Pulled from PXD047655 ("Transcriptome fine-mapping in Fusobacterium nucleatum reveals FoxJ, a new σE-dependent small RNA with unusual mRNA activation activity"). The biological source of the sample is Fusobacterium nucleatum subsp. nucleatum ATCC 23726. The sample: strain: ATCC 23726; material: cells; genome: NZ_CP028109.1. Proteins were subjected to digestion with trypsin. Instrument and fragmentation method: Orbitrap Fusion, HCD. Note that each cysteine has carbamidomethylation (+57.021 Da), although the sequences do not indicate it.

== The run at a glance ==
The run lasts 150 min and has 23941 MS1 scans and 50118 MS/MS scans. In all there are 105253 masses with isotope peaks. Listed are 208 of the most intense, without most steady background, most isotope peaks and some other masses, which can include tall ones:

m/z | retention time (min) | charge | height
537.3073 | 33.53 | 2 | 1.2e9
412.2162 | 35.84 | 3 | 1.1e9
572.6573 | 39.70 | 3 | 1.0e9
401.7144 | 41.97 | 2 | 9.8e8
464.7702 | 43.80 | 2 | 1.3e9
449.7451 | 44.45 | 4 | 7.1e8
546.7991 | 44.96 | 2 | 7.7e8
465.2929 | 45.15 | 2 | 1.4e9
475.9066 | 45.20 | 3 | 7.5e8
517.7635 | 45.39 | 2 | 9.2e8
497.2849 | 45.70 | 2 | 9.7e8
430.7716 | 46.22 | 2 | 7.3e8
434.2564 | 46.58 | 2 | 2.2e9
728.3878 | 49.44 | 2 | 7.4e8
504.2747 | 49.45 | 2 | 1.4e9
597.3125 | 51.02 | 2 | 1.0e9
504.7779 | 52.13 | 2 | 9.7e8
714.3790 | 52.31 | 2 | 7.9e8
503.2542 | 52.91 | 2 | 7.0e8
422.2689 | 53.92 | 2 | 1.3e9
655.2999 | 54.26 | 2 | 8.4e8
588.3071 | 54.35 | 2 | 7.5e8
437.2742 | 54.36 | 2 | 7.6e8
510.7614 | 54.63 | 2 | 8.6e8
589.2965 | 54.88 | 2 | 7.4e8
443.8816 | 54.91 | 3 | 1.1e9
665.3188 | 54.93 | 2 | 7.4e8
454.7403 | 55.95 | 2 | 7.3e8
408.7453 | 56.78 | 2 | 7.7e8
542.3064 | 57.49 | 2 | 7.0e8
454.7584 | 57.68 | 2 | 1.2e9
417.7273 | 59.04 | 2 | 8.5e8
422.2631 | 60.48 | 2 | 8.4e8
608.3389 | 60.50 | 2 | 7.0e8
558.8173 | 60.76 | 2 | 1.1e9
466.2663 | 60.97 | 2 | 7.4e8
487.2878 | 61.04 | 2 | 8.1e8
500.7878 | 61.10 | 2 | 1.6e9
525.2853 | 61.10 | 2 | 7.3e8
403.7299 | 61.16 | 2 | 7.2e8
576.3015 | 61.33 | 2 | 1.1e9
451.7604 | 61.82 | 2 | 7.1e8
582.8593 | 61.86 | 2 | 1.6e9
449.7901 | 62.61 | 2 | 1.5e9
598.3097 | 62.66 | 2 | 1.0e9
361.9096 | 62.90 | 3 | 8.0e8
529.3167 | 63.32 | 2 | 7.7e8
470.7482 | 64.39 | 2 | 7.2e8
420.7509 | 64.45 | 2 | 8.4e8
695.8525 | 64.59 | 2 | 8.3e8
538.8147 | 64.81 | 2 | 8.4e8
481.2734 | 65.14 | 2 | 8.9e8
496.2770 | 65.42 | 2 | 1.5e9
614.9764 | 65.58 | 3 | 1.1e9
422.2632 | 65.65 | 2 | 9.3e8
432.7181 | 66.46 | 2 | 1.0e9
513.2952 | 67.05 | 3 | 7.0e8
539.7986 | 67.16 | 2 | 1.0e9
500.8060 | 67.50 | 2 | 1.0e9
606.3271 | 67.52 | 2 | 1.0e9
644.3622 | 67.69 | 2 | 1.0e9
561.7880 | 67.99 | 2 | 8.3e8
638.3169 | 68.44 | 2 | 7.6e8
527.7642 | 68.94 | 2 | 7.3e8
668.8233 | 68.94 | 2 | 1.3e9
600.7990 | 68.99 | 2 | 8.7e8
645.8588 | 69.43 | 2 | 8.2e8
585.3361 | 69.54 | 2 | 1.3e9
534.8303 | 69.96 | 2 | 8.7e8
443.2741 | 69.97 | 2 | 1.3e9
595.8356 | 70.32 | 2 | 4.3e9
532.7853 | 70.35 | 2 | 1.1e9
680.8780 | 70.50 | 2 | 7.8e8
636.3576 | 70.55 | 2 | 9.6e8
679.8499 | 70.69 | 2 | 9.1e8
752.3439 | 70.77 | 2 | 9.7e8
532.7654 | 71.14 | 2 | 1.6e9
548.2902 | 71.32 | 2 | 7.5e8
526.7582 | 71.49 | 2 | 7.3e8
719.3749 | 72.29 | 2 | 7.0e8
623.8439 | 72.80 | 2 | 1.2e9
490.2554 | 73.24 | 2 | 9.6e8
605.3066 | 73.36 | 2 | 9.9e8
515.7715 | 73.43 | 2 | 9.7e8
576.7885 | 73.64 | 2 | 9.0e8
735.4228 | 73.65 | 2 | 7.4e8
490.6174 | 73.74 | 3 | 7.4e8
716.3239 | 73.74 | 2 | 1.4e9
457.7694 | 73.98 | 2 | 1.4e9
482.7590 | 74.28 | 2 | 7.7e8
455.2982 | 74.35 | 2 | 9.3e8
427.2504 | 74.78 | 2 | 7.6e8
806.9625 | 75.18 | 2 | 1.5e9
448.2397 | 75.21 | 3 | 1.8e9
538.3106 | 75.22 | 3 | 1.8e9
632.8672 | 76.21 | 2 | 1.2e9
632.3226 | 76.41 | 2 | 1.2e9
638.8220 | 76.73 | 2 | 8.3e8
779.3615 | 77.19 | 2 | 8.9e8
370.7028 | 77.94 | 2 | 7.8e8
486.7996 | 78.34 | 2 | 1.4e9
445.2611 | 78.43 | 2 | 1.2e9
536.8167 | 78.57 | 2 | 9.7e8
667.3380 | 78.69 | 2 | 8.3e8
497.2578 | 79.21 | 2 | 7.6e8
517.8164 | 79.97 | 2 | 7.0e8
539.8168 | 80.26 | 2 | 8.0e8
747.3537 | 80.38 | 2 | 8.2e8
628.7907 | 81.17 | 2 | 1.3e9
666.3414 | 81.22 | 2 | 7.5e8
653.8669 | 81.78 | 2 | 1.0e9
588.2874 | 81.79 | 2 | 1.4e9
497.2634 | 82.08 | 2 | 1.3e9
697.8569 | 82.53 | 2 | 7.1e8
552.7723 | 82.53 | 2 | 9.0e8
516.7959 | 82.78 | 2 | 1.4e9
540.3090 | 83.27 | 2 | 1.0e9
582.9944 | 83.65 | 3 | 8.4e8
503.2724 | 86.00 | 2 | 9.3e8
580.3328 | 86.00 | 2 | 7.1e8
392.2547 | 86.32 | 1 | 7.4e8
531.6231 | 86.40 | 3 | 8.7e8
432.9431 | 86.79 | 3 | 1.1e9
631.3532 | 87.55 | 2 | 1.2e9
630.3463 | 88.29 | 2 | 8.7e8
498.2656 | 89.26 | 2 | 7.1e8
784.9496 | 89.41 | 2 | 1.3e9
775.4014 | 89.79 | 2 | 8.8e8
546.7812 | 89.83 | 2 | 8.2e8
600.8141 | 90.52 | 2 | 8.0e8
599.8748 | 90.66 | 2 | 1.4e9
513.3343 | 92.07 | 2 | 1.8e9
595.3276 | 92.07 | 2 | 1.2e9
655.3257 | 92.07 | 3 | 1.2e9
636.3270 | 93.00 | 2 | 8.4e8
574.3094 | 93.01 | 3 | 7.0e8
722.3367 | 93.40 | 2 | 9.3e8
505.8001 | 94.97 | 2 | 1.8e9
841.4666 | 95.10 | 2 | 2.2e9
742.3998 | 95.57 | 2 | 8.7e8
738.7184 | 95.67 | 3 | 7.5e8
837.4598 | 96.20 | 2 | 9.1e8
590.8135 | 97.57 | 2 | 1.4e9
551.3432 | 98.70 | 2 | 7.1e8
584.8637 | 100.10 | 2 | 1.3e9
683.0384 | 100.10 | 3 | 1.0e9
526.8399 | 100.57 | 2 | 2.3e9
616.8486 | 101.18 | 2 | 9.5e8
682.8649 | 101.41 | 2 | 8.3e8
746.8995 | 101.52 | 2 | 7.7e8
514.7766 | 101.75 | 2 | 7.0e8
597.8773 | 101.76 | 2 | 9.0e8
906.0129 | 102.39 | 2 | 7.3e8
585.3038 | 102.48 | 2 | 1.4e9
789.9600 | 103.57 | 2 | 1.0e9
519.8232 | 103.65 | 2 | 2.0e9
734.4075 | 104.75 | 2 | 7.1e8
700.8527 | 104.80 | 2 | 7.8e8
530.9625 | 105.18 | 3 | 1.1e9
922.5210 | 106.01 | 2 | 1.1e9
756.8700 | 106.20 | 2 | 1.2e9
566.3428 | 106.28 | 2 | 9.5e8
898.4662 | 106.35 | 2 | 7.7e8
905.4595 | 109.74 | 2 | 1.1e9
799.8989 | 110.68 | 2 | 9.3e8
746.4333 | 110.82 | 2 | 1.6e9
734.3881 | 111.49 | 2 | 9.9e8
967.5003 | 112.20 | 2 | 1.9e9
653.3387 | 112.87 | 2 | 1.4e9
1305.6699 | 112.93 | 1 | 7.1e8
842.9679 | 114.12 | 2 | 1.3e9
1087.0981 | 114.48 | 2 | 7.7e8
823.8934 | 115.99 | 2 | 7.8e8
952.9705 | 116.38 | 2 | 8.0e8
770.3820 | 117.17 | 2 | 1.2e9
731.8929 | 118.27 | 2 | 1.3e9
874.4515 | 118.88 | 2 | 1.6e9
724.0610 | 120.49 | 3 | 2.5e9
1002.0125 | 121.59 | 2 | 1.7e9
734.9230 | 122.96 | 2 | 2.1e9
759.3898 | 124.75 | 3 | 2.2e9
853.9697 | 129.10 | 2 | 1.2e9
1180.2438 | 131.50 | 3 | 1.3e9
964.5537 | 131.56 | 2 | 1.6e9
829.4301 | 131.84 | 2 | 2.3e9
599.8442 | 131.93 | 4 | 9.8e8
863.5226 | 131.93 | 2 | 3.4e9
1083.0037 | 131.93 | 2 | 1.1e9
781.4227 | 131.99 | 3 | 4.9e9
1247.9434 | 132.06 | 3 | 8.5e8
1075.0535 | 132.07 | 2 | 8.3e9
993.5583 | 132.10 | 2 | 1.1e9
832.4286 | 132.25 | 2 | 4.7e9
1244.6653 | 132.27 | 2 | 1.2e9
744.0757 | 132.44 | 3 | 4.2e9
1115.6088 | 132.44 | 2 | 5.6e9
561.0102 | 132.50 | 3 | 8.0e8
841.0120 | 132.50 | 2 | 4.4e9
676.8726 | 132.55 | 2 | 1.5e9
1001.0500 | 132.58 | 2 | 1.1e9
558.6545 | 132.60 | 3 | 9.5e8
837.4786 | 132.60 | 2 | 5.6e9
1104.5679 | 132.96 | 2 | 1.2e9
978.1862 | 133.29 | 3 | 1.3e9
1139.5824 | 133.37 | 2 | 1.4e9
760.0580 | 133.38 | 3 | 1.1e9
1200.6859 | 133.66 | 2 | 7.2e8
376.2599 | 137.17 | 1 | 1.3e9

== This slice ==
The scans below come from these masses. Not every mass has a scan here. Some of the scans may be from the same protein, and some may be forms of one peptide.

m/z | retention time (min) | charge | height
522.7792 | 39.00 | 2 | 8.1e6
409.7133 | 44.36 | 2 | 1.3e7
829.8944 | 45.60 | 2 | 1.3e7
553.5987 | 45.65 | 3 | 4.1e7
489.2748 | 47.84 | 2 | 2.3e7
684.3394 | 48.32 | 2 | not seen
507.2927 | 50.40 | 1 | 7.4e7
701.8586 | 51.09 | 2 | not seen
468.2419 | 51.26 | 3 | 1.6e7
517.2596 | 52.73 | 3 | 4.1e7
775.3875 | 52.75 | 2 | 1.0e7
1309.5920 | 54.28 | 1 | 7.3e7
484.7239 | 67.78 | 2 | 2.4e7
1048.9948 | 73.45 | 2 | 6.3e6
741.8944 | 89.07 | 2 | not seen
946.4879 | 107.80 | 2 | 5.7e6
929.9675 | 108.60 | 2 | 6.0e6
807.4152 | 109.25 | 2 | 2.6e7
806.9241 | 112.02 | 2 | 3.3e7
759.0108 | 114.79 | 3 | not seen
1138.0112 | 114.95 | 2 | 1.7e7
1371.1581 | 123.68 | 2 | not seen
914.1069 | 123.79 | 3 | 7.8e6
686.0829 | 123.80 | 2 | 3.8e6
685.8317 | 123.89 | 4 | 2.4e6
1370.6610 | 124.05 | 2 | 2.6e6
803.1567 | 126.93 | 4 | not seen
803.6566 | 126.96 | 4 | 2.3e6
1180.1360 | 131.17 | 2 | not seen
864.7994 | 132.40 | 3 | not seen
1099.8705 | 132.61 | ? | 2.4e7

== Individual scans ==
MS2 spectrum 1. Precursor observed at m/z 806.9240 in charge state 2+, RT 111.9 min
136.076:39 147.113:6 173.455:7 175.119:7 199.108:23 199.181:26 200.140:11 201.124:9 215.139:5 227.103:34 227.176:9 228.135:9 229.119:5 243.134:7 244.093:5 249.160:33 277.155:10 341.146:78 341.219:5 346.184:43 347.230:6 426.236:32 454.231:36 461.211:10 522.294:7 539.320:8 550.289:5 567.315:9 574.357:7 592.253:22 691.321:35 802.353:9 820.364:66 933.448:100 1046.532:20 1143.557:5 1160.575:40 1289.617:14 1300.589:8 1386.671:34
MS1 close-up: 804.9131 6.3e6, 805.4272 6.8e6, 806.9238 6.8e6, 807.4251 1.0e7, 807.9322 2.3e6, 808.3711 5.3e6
Matches:
  ILPENIIEVMDNGR | 99%
Annotation: 175.12 = y1 | 346.18 = y3 | 461.21 = y4 | 592.25 = y5 | 691.32 = y6 | 820.36 = y7 | 933.45 = y8 | 1046.53 = y9 | 1160.58 = y10 | 1289.62 = y11 | 1386.67 = y12 | 227.18 = b2 | 567.32 = b5 | 802.35 = y7-18 | 1143.56 = y10-17 | 550.29 = b5-17 | 199.18 = a2 | 539.32 = a5 | 199.11 = PE-28 internal | 200.14 = NI-28 internal | 201.12 = EV-28 internal | 215.14 = IE-28 internal | 227.10 = PE internal | 228.14 = NI internal | 229.12 = EV internal | 243.13 = IE internal | 244.09 = EN internal | 341.15 = PEN internal | 341.22 = NII internal | 454.23 = LPEN internal

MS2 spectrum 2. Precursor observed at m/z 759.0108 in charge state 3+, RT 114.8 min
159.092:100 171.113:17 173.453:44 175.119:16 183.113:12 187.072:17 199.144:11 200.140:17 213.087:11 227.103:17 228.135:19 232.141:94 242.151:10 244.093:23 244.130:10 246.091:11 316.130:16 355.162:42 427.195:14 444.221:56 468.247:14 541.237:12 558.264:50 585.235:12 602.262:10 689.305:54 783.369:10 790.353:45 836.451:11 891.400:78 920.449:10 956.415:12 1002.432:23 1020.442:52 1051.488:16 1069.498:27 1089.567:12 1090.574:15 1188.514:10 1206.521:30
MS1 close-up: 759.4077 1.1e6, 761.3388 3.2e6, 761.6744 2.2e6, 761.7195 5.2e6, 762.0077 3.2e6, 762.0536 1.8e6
Matches:
  GLGEMNPEQLWETTMNPDGR | 99%
Annotation: 175.12 = y1 | 232.14 = y2 | 444.22 = y4 | 558.26 = y5 | 689.31 = y6 | 790.35 = y7 | 891.40 = y8 | 1020.44 = y9 | 1206.52 = y10 | 171.11 = b2 | 228.14 = b3 | 602.26 = b6 | 956.42 = b9 | 1069.50 = b10 | 427.20 = y4-17 | 541.24 = y5-17 | 1002.43 = y9-18 | 1188.51 = y10-18 | 585.24 = b6-17 | 1051.49 = b10-18 | 200.14 = a3 | 187.07 = GE internal | 213.09 = PD internal | 227.10 = PE internal | 242.15 = QL internal | 246.09 = MN internal | 316.13 = WE internal | 355.16 = PEQ internal | 468.25 = PEQL internal | 783.37 = PEQLWE internal | 159.09 = imm(W)

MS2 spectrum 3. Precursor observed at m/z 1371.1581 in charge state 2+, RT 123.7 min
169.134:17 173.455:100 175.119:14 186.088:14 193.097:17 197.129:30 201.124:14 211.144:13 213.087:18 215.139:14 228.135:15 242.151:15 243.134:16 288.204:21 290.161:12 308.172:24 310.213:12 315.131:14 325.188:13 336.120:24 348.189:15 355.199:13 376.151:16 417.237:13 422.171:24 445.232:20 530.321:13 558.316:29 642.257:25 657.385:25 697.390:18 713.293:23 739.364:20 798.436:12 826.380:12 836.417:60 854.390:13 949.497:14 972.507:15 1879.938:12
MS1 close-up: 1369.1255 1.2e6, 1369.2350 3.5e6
Matches:
  GLHHLVWEIVDNSVDEALAGYCDK as its M+1 isotope | 90%
Annotation: 422.17 = y3 | 642.26 = y5 | 713.29 = y6 | 826.38 = y7 | 308.17 = b3 | 445.23 = b4 | 558.32 = b5 | 657.39 = b6 | 972.51 = b8 | 290.16 = b3-18 | 417.24 = a4 | 530.32 = a5 | 242.15 = LAG internal

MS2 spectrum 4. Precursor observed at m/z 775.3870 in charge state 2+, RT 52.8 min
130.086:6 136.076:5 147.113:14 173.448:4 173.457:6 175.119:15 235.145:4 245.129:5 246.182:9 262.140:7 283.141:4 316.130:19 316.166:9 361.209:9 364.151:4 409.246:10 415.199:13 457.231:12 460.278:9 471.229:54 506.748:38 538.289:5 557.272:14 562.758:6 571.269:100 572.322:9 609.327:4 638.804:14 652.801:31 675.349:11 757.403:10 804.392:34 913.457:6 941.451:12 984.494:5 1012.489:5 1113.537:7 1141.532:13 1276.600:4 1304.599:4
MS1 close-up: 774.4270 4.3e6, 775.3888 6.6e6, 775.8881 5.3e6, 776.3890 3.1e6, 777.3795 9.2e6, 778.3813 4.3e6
Matches:
  REFIEEHAEYVK | 99%
Annotation: 147.11 = y1 | 246.18 = y2 | 409.25 = y3 | 538.29 = y4 | 609.33 = y5 | 675.35 = b5 | 804.39 = b6 | 941.45 = b7 | 471.23 = b7^2 | 1012.49 = b8 | 506.75 = b8^2 | 1141.53 = b9 | 571.27 = b9^2 | 1304.60 = b10 | 652.80 = b10^2 | 130.09 = y1-17 | 562.76 = b9-17^2 | 913.46 = a7 | 984.49 = a8 | 1113.54 = a9 | 1276.60 = a10 | 364.15 = AEY internal | 136.08 = imm(Y)

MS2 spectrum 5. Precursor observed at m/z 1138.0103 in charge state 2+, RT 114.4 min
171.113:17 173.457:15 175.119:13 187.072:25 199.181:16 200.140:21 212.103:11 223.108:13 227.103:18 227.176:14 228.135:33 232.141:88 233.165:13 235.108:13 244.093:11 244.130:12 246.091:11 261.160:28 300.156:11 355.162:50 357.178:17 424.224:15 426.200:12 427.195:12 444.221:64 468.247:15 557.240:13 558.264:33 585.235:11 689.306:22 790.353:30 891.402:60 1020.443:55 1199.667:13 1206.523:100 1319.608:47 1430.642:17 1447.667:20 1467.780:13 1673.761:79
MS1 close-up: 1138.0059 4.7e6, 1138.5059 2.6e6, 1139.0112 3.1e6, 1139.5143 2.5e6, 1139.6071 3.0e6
The same neutral mass as scan 2, in a different charge state and at about the same time. Shared peaks include scan 2's y2, y4, y5, y6, y7, y8, y9 and y10.
Matches:
  GLGEMNPEQLWETTMNPDGR | 99%
Annotation: 175.12 = y1 | 232.14 = y2 | 444.22 = y4 | 558.26 = y5 | 689.31 = y6 | 790.35 = y7 | 891.40 = y8 | 1020.44 = y9 | 1206.52 = y10 | 1319.61 = y11 | 1447.67 = y12 | 1673.76 = y14 | 171.11 = b2 | 228.14 = b3 | 357.18 = b4 | 427.20 = y4-17 | 1430.64 = y12-17 | 585.24 = b6-17 | 200.14 = a3 | 187.07 = GE internal | 212.10 = NP internal | 227.10 = PE internal | 246.09 = MN internal | 300.16 = LGE internal | 355.16 = PEQ internal | 468.25 = PEQL internal

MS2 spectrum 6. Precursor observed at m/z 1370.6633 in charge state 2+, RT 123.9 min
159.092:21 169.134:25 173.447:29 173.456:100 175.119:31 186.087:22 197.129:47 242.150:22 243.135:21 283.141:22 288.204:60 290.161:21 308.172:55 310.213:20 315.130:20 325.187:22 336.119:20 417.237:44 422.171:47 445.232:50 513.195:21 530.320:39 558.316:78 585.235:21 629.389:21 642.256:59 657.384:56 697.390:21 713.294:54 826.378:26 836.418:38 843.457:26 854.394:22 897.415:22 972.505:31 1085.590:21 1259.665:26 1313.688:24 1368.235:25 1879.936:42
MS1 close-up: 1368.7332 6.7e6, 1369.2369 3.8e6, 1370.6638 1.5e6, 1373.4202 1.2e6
Matches:
  GLHHLVWEIVDNSVDEALAGYCDK | 99%
Annotation: 422.17 = y3 | 585.24 = y4 | 642.26 = y5 | 713.29 = y6 | 826.38 = y7 | 897.42 = y8 | 308.17 = b3 | 445.23 = b4 | 558.32 = b5 | 657.38 = b6 | 843.46 = b7 | 972.51 = b8 | 1085.59 = b9 | 290.16 = b3-18 | 417.24 = a4 | 530.32 = a5 | 629.39 = a6 | 242.15 = LAG internal | 243.14 = EI internal | 159.09 = imm(W)

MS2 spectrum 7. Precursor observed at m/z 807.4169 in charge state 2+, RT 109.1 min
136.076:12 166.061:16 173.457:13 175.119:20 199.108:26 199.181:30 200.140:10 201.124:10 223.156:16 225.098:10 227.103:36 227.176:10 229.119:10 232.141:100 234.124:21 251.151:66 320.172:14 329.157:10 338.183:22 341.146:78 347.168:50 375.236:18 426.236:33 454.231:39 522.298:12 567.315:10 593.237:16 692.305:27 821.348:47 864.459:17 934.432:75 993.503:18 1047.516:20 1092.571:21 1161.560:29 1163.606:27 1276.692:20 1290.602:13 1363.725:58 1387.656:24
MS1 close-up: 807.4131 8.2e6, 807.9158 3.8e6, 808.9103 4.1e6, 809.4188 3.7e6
Against scan 1, this peptide measures about 0.99 Da heavier. Recurring here: that scan's b2, b5 and y1. Moved by the same mass: that scan's y3 to 347.17, y5 to 593.24, y6 to 692.31, y7 to 821.35, y8 to 934.43.
Matches:
  ILPENIIEVMDN(+0.98)GR | 99%
Annotation: 175.12 = y1 | 232.14 = y2 | 347.17 = y3 | 593.24 = y5 | 692.31 = y6 | 821.35 = y7 | 934.43 = y8 | 1047.52 = y9 | 1161.56 = y10 | 1290.60 = y11 | 1387.66 = y12 | 227.18 = b2 | 567.32 = b5 | 329.16 = y3-18 | 199.18 = a2 | 199.11 = PE-28 internal | 201.12 = EV-28 internal | 227.10 = PE internal | 229.12 = EV internal | 341.15 = PEN internal | 454.23 = LPEN internal

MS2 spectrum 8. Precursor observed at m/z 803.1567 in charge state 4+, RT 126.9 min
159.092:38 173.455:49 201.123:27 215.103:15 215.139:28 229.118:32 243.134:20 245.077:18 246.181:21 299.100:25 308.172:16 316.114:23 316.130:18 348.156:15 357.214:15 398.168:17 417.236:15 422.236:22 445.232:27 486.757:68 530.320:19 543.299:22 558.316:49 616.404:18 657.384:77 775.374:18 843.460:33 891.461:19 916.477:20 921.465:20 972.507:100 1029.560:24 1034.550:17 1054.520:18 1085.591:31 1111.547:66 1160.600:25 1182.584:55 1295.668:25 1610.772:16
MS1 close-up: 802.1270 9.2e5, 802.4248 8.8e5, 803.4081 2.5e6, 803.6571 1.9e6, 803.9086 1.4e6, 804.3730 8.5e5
Against scan 6, this peptide measures about 469.29 Da heavier. Recurring here: that scan's b3, b4, b5, b6, b7, b8 and b9. Moved by the same mass: that scan's y3 to 891.46 (y7 here), y4 to 1054.52 (y8 here), y5 to 1111.55 (y9 here), y6 to 1182.58 (y10 here), y7 to 1295.67 (y11 here).
Matches:
  GLHHLVWEIVDNSVDEALAGYCDKIEVK | 99%
Annotation: 246.18 = y2 | 616.40 = y5 | 891.46 = y7 | 1054.52 = y8 | 1111.55 = y9 | 1182.58 = y10 | 1295.67 = y11 | 1610.77 = y14 | 308.17 = b3 | 445.23 = b4 | 558.32 = b5 | 657.38 = b6 | 843.46 = b7 | 422.24 = b7^2 | 972.51 = b8 | 486.76 = b8^2 | 1085.59 = b9 | 543.30 = b9^2 | 357.21 = y3-18 | 417.24 = a4 | 530.32 = a5 | 201.12 = EV-28 internal | 215.10 = VD internal | 215.14 = EI-28 internal | 229.12 = EV internal | 243.13 = EI internal | 245.08 = DE internal | 316.11 = DEA internal | 316.13 = WE internal | 159.09 = imm(W)

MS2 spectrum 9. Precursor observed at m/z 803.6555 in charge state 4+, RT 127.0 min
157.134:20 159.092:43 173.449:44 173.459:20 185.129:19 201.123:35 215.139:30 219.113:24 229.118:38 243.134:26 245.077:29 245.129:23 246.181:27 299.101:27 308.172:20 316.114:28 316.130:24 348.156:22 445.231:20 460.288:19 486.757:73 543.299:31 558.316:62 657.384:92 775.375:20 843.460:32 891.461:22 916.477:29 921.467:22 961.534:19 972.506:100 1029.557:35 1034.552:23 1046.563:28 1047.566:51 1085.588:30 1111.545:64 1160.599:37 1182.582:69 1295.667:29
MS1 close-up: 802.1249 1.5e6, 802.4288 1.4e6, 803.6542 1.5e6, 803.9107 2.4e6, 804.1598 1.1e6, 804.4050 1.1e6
Matches:
  GLHHLVWEIVDNSVDEALAGYCDKIEVK as its M+2 isotope | 85%
Annotation: 246.18 = y2 | 891.46 = y7 | 1111.55 = y9 | 1182.58 = y10 | 1295.67 = y11 | 308.17 = b3 | 445.23 = b4 | 558.32 = b5 | 657.38 = b6 | 843.46 = b7 | 972.51 = b8 | 486.76 = b8^2 | 1085.59 = b9 | 543.30 = b9^2 | 157.13 = AL-28 internal | 185.13 = AL internal | 201.12 = EV-28 internal | 215.14 = EI-28 internal | 229.12 = EV internal | 243.13 = EI internal | 245.08 = DE internal | 316.11 = DEA internal | 316.13 = WE internal | 159.09 = imm(W)

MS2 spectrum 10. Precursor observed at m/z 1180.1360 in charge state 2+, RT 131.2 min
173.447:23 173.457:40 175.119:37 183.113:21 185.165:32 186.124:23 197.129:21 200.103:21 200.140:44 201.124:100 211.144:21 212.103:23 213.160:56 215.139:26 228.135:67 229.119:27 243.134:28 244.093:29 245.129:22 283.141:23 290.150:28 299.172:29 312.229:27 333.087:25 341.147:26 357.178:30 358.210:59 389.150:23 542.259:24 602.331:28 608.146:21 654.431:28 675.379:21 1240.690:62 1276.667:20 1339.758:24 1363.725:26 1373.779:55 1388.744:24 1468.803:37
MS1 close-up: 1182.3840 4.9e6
Matches: not identified
Part of the spectrum fits: AAFVNDGTIEVSGEEAIGVILPR (2+), giving 175.12 = y1 | 290.15 = b3 | 654.43 = y6 | 1240.69 = y12 | 1339.76 = y13 | 1468.80 = y14

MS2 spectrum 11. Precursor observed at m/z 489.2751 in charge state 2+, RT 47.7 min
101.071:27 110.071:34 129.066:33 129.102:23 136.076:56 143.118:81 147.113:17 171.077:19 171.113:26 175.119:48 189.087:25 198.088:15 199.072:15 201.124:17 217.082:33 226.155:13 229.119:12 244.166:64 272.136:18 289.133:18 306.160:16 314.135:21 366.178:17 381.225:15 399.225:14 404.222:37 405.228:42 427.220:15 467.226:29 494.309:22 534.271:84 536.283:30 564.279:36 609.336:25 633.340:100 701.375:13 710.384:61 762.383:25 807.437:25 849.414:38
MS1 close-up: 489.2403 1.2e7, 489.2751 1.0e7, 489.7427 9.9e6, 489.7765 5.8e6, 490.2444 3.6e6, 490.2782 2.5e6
Matches:
  GIPTDIHPK | 99%
Annotation: 147.11 = y1 | 244.17 = y2 | 381.23 = y3 | 494.31 = y4 | 609.34 = y5 | 710.38 = y6 | 807.44 = y7 | 404.22 = y7^2 | 171.11 = b2 | 129.10 = y1-18 | 226.16 = y2-18 | 143.12 = a2 | 314.14 = PTD internal | 366.18 = DIH internal | 427.22 = IPTD internal | 467.23 = TDIH internal | 564.28 = PTDIH internal | 110.07 = imm(H)
Likely also present: GASEVEVMR (2+), giving 129.07 = b2 | 175.12 = y1 | 306.16 = y2 | 405.23 = y3 | 534.27 = y4 | 633.34 = y5 | 762.38 = y6 | 849.41 = y7

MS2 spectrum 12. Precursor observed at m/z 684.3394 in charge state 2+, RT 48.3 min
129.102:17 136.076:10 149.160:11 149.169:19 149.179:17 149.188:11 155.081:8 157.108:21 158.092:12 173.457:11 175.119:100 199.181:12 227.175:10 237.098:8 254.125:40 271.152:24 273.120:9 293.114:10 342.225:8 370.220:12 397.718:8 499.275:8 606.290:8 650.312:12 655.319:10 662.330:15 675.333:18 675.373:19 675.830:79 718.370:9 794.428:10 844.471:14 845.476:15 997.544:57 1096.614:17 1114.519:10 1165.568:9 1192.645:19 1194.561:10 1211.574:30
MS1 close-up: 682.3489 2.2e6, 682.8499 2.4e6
Matches:
  RPGMYIGTTSER | 90%
Annotation: 175.12 = y1 | 650.31 = y6 | 1114.52 = y10 | 1211.57 = y11 | 606.29 = y11^2 | 718.37 = b6 | 157.11 = y1-18 | 158.09 = y1-17 | 675.33 = parent-18^2 | 675.83 = parent-17^2 | 136.08 = imm(Y)

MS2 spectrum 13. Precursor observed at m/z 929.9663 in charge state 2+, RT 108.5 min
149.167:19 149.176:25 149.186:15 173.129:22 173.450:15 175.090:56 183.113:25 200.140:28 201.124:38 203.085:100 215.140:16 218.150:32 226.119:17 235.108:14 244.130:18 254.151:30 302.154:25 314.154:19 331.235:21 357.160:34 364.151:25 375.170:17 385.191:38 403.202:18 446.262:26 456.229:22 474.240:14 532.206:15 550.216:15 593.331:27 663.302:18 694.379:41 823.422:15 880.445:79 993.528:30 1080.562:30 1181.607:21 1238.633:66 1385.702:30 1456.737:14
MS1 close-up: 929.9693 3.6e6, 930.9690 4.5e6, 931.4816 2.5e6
Matches:
  AMVTAFGTSIGETFDIAK | 99%
Annotation: 218.15 = y2 | 331.24 = y3 | 446.26 = y4 | 593.33 = y5 | 694.38 = y6 | 823.42 = y7 | 880.45 = y8 | 993.53 = y9 | 1080.56 = y10 | 1181.61 = y11 | 1238.63 = y12 | 1385.70 = y13 | 1456.74 = y14 | 203.09 = b2 | 302.15 = b3 | 403.20 = b4 | 474.24 = b5 | 200.14 = y2-18 | 201.12 = y2-17 | 385.19 = b4-18 | 456.23 = b5-18 | 175.09 = a2 | 364.15 = TFD internal

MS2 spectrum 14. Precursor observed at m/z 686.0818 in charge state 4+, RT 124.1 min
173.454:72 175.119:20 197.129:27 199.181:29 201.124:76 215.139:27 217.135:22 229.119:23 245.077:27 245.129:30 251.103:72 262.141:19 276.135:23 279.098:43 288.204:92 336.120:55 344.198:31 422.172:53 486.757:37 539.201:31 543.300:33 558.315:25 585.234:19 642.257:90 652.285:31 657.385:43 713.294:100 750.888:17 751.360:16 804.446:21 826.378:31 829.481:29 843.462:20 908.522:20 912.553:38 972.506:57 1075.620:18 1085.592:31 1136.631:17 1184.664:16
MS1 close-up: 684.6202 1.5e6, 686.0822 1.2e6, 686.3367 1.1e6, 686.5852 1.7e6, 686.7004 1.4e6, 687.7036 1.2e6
Matches:
  GLHHLVWEIVDNSVDEALAGYCDK as its M+1 isotope | 98%
Annotation: 262.14 = y2 | 422.17 = y3 | 585.23 = y4 | 642.26 = y5 | 713.29 = y6 | 826.38 = y7 | 558.32 = b5 | 657.39 = b6 | 843.46 = b7 | 972.51 = b8 | 486.76 = b8^2 | 1085.59 = b9 | 543.30 = b9^2 | 1184.66 = b10 | 750.89 = b13^2

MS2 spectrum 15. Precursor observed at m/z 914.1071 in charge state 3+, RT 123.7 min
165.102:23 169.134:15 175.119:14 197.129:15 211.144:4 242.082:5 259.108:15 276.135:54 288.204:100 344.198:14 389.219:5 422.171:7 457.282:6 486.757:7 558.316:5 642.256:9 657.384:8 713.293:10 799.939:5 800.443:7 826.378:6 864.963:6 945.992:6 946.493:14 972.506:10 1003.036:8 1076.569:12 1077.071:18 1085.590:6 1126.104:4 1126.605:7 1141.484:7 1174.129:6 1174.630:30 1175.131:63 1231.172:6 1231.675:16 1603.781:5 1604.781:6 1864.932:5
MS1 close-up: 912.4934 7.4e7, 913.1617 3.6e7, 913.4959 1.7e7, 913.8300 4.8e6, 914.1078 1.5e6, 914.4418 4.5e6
Same neutral mass as scan 6, in a different charge state and at about the same time. The peaks in common include scan 6's b5, b6, b8, b9, y3, y5, y6 and y7.
Matches:
  GLHHLVWEIVDNSVDEALAGYCDK | 90%
Annotation: 422.17 = y3 | 642.26 = y5 | 713.29 = y6 | 826.38 = y7 | 1141.48 = y10 | 558.32 = b5 | 657.38 = b6 | 972.51 = b8 | 486.76 = b8^2 | 1085.59 = b9

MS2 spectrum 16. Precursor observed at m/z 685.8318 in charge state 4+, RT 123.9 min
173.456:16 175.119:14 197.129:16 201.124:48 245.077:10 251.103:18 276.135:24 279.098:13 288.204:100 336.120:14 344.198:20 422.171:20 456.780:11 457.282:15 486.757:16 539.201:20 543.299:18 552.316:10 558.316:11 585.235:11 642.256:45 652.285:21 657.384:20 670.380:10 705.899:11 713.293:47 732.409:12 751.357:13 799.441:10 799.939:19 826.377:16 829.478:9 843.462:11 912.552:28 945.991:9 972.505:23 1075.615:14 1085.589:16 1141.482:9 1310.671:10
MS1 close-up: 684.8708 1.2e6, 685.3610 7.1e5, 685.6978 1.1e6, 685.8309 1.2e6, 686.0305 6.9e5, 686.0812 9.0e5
Same neutral mass as scan 15, in a different charge state and at about the same time. Shared peaks include that scan's b8, b8^2, b9, y3, y5, y6, y7 and y10.
Matches:
  GLHHLVWEIVDNSVDEALAGYCDK | 90%
Annotation: 422.17 = y3 | 585.24 = y4 | 642.26 = y5 | 713.29 = y6 | 826.38 = y7 | 1141.48 = y10 | 558.32 = b5 | 657.38 = b6 | 843.46 = b7 | 972.51 = b8 | 486.76 = b8^2 | 1085.59 = b9 | 543.30 = b9^2

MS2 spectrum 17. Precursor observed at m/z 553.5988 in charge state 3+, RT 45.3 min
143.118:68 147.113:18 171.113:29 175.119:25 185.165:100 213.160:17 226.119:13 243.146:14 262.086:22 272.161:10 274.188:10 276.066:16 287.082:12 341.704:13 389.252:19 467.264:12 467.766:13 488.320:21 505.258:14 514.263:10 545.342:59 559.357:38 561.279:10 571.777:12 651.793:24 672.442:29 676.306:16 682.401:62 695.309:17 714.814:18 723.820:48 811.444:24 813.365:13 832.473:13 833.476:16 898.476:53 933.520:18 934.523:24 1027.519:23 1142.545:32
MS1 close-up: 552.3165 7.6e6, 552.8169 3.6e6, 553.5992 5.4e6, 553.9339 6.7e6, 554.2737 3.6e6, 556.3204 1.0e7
Matches:
  VIGSCDESEHGTIVR | 99%
Annotation: 175.12 = y1 | 274.19 = y2 | 488.32 = y4 | 545.34 = y5 | 682.40 = y6 | 341.70 = y6^2 | 811.44 = y7 | 898.48 = y8 | 1027.52 = y9 | 514.26 = y9^2 | 1142.55 = y10 | 571.78 = y10^2 | 651.79 = y11^2 | 695.31 = y12^2 | 723.82 = y13^2 | 213.16 = b2 | 505.26 = y9-18^2 | 714.81 = y13-18^2 | 185.17 = a2 | 276.07 = CD internal
Likely also present: GITCIAVNKK (2+), giving 147.11 = y1 | 171.11 = b2 | 272.16 = b3 | 389.25 = y3 | 559.36 = y5 | 672.44 = y6 | 832.47 = y7 | 933.52 = y8

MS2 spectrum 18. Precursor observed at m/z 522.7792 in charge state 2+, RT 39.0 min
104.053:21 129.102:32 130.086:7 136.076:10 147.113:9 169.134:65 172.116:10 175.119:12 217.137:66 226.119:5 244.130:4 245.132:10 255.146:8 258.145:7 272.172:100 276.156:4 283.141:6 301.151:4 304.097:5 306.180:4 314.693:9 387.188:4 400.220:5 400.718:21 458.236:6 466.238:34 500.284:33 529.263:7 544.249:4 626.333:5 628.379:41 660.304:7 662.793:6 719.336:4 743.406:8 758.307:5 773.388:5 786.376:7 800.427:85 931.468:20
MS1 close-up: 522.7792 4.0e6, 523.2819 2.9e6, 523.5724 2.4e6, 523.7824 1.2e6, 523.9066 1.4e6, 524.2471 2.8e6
Matches:
  LMGDKVEPR | 99%
Annotation: 175.12 = y1 | 272.17 = y2 | 500.28 = y4 | 628.38 = y5 | 314.69 = y5^2 | 743.41 = y6 | 800.43 = y7 | 400.72 = y7^2 | 931.47 = y8 | 466.24 = y8^2 | 245.13 = b2 | 773.39 = b7 | 255.15 = y2-17 | 306.18 = y5-17^2 | 626.33 = b6-18 | 217.14 = a2 | 244.13 = DK internal | 301.15 = GDK internal | 304.10 = MGD internal | 400.22 = GDKV internal | 104.05 = imm(M)

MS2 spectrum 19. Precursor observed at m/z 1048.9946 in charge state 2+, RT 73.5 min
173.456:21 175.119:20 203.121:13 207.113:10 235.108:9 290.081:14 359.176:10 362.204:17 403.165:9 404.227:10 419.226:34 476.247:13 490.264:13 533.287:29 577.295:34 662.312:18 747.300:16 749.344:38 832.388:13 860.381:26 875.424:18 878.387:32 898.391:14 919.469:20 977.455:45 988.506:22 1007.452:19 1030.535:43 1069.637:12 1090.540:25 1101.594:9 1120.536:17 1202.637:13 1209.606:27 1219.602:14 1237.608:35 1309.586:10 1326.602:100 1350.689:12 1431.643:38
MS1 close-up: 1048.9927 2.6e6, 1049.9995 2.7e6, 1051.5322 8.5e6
Matches:
  KAEECEIFIVEGDSAGGSAK | 99%
Annotation: 362.20 = y4 | 419.23 = y5 | 490.26 = y6 | 577.30 = y7 | 749.34 = y9 | 878.39 = y10 | 977.46 = y11 | 1090.54 = y12 | 1237.61 = y13 | 1350.69 = y14 | 747.30 = b6 | 860.38 = b7 | 1007.45 = b8 | 1120.54 = b9 | 1219.60 = b10 | 832.39 = a7 | 290.08 = EC internal | 403.17 = CEI internal

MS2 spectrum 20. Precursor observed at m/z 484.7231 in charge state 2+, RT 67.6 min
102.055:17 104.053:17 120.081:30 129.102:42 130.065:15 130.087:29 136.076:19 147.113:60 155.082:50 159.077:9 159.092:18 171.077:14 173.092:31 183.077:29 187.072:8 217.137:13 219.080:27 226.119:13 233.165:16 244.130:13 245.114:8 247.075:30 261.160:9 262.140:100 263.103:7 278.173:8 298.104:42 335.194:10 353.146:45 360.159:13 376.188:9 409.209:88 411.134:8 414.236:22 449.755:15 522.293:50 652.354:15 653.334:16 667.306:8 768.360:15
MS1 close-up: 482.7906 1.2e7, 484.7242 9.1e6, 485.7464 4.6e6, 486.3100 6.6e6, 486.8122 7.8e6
Matches:
  EADMLFDK | 99%
Annotation: 147.11 = y1 | 262.14 = y2 | 409.21 = y3 | 522.29 = y4 | 653.33 = y5 | 768.36 = y6 | 129.10 = y1-18 | 130.09 = y1-17 | 244.13 = y2-18 | 245.11 = y2-17 | 183.08 = b2-18 | 298.10 = b3-18 | 102.06 = a1 | 173.09 = a2 | 159.08 = AD-28 internal | 187.07 = AD internal | 219.08 = DM-28 internal | 233.17 = LF-28 internal | 247.08 = DM internal | 261.16 = LF internal | 263.10 = FD internal | 360.16 = DML internal | 376.19 = LFD internal | 104.05 = imm(M) | 120.08 = imm(F)

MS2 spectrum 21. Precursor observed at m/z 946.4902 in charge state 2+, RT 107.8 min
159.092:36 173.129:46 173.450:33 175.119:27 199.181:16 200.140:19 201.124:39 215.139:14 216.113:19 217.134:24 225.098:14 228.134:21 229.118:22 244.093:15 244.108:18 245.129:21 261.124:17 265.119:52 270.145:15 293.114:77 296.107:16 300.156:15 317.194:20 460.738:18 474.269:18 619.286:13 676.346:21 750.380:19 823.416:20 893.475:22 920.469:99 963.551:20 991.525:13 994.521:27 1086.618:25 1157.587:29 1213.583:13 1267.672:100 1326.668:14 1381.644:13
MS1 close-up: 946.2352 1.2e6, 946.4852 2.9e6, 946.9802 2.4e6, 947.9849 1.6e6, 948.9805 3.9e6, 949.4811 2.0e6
Matches:
  SYEAQNITVLEGLEAVR | 60%
Annotation: 175.12 = y1 | 474.27 = y4 | 1086.62 = y10

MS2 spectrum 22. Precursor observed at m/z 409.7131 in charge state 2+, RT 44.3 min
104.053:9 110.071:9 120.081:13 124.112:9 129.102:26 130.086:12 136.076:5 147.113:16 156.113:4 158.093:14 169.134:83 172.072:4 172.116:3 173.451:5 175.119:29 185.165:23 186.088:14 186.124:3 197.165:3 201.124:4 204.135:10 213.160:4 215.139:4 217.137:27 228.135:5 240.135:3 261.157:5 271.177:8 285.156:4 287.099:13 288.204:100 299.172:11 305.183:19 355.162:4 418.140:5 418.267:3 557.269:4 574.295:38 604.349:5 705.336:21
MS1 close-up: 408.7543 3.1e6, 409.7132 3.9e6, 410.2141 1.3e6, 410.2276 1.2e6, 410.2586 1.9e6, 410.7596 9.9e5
Matches:
  LMGNDIR | 98%
Annotation: 175.12 = y1 | 288.20 = y2 | 574.30 = y5 | 705.34 = y6 | 158.09 = y1-17 | 271.18 = y2-17 | 557.27 = y5-17 | 217.14 = a2 | 172.07 = GN internal | 287.10 = GND internal | 418.14 = MGND internal | 104.05 = imm(M)

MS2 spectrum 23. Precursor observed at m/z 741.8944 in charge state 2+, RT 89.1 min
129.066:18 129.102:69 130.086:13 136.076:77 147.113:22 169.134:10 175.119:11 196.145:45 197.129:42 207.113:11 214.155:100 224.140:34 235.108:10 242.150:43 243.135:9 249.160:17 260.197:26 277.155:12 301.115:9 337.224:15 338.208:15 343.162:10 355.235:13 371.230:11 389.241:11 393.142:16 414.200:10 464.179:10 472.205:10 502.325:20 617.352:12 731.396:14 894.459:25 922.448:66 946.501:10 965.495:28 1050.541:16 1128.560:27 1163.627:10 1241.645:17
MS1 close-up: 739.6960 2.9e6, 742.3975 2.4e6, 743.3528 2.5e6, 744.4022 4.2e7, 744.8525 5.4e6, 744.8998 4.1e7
Matches:
  QIIYAYNDLELK | 99%
Annotation: 147.11 = y1 | 260.20 = y2 | 389.24 = y3 | 502.33 = y4 | 617.35 = y5 | 731.40 = y6 | 894.46 = y7 | 965.50 = y8 | 1128.56 = y9 | 1241.65 = y10 | 242.15 = b2 | 355.24 = b3 | 129.10 = y1-18 | 130.09 = y1-17 | 371.23 = y3-18 | 224.14 = b2-18 | 337.22 = b3-18 | 338.21 = b3-17 | 214.16 = a2 | 207.11 = YA-28 internal | 235.11 = YA internal | 243.14 = LE internal | 249.16 = IY-28 internal | 277.16 = IY internal | 343.16 = NDL internal | 393.14 = YND internal | 464.18 = AYND internal | 472.21 = NDLE internal | 136.08 = imm(Y)

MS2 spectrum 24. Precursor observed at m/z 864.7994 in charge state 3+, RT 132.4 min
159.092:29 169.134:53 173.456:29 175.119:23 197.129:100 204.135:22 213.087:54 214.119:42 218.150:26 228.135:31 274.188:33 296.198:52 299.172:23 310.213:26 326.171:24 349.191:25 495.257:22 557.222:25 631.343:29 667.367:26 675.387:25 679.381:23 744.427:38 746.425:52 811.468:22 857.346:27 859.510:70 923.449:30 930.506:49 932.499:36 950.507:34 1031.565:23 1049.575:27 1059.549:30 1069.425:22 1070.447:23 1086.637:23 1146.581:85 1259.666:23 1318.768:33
Matches:
  VSGGLHGVGVSVVNALSEWLEVEVR | 90%
Annotation: 175.12 = y1 | 274.19 = y2 | 631.34 = y5 | 744.43 = y6 | 930.51 = y7 | 1059.55 = y8 | 1146.58 = y9 | 1259.67 = y10 | 950.51 = b11 | 1049.58 = b12 | 667.37 = b15^2 | 932.50 = b11-18 | 1031.57 = b12-18 | 214.12 = GVG internal | 228.14 = GGL internal | 299.17 = NAL internal | 159.09 = imm(W)

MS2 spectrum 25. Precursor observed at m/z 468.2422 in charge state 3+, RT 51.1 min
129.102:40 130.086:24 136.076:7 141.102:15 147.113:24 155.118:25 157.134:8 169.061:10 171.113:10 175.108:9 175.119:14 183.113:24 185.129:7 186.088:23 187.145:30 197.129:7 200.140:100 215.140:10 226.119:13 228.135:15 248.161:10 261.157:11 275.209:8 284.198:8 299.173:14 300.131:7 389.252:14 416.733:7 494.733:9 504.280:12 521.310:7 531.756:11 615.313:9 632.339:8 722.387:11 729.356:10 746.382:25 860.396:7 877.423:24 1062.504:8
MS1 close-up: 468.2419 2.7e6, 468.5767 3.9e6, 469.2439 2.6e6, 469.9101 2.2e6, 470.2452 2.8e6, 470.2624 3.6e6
Matches:
  NILGQMNQDNKK | 99%
Annotation: 147.11 = y1 | 275.21 = y2 | 389.25 = y3 | 504.28 = y4 | 632.34 = y5 | 746.38 = y6 | 877.42 = y7 | 1062.50 = y9 | 531.76 = y9^2 | 228.14 = b2 | 129.10 = y1-18 | 130.09 = y1-17 | 615.31 = y5-17 | 729.36 = y6-17 | 860.40 = y7-17 | 494.73 = y8-17^2 | 200.14 = a2 | 171.11 = LG internal | 186.09 = GQ internal | 284.20 = ILG internal | 299.17 = LGQ internal

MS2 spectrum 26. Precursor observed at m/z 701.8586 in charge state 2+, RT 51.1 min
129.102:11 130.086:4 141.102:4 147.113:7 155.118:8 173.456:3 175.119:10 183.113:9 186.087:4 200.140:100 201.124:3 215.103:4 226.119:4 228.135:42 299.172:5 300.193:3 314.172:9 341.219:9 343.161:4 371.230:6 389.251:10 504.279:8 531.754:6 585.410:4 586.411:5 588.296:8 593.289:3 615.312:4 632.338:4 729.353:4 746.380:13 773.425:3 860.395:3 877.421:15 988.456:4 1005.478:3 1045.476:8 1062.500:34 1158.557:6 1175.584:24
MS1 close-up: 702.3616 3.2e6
Same neutral mass as scan 25, at another charge and at about the same time. Shared peaks include scan 25's y1, y3, y4, y5, y6, y7, y9 and y9^2.
Matches:
  NILGQMNQDNKK | 99%
Annotation: 147.11 = y1 | 389.25 = y3 | 504.28 = y4 | 632.34 = y5 | 746.38 = y6 | 877.42 = y7 | 1005.48 = y8 | 1062.50 = y9 | 531.75 = y9^2 | 1175.58 = y10 | 588.30 = y10^2 | 228.14 = b2 | 341.22 = b3 | 129.10 = y1-18 | 130.09 = y1-17 | 615.31 = y5-17 | 729.35 = y6-17 | 860.40 = y7-17 | 988.46 = y8-17 | 1045.48 = y9-17 | 1158.56 = y10-17 | 200.14 = a2 | 186.09 = GQ internal | 299.17 = LGQ internal

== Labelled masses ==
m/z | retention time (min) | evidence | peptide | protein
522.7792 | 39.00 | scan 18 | LMGDKVEPR | gyrB
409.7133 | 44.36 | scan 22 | LMGNDIR | gyrB
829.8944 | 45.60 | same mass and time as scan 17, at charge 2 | VIGSCDESEHGTIVR | gyrB
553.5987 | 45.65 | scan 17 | VIGSCDESEHGTIVR | gyrB
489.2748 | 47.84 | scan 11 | GIPTDIHPK | gyrB
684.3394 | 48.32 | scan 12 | RPGMYIGTTSER | gyrB
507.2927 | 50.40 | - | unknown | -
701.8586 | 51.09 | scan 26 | NILGQMNQDNKK | gyrB
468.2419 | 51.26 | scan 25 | NILGQMNQDNKK | gyrB
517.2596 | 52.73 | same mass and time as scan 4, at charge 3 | REFIEEHAEYVK | gyrB
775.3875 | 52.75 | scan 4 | REFIEEHAEYVK | gyrB
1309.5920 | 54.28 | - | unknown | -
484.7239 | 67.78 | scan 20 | EADMLFDK | gyrB
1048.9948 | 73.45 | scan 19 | KAEECEIFIVEGDSAGGSAK | gyrB
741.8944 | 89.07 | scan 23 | QIIYAYNDLELK | gyrB
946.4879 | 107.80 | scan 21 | SYEAQNITVLEGLEAVR (uncertain) | gyrB, if the peptide is right
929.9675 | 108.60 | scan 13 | AMVTAFGTSIGETFDIAK | gyrB
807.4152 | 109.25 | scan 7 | ILPENIIEVMDN(+0.98)GR | gyrB
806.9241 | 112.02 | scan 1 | ILPENIIEVMDNGR | gyrB
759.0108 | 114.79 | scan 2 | GLGEMNPEQLWETTMNPDGR | gyrB
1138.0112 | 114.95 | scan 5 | GLGEMNPEQLWETTMNPDGR | gyrB
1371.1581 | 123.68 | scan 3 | GLHHLVWEIVDNSVDEALAGYCDK as its M+1 isotope | gyrB
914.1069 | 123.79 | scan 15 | GLHHLVWEIVDNSVDEALAGYCDK | gyrB
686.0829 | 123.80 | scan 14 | GLHHLVWEIVDNSVDEALAGYCDK as its M+1 isotope | gyrB
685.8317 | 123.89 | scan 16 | GLHHLVWEIVDNSVDEALAGYCDK | gyrB
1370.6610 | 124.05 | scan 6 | GLHHLVWEIVDNSVDEALAGYCDK | gyrB
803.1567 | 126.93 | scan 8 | GLHHLVWEIVDNSVDEALAGYCDKIEVK | gyrB
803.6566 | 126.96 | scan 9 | GLHHLVWEIVDNSVDEALAGYCDKIEVK as its M+2 isotope | gyrB
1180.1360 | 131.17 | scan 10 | unknown | -
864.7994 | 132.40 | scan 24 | VSGGLHGVGVSVVNALSEWLEVEVR | gyrB
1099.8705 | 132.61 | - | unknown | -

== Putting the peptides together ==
- Scans 1, 2, 3, 4, 5, 6, 7, 8, 9, 11, 12, 13, 14, 15, 16, 17, 18, 19, 20, 22, 23, 24, 25 and 26: 16 peptides of DNA gyrase subunit B (gyrB, D5RE78). These scans cover residues 24-86, 112-136, 157-171, 314-320, 418-437, 473-490, 545-568, 576-595 and 607-635 of its 639 residues. Scan 21 may belong here too.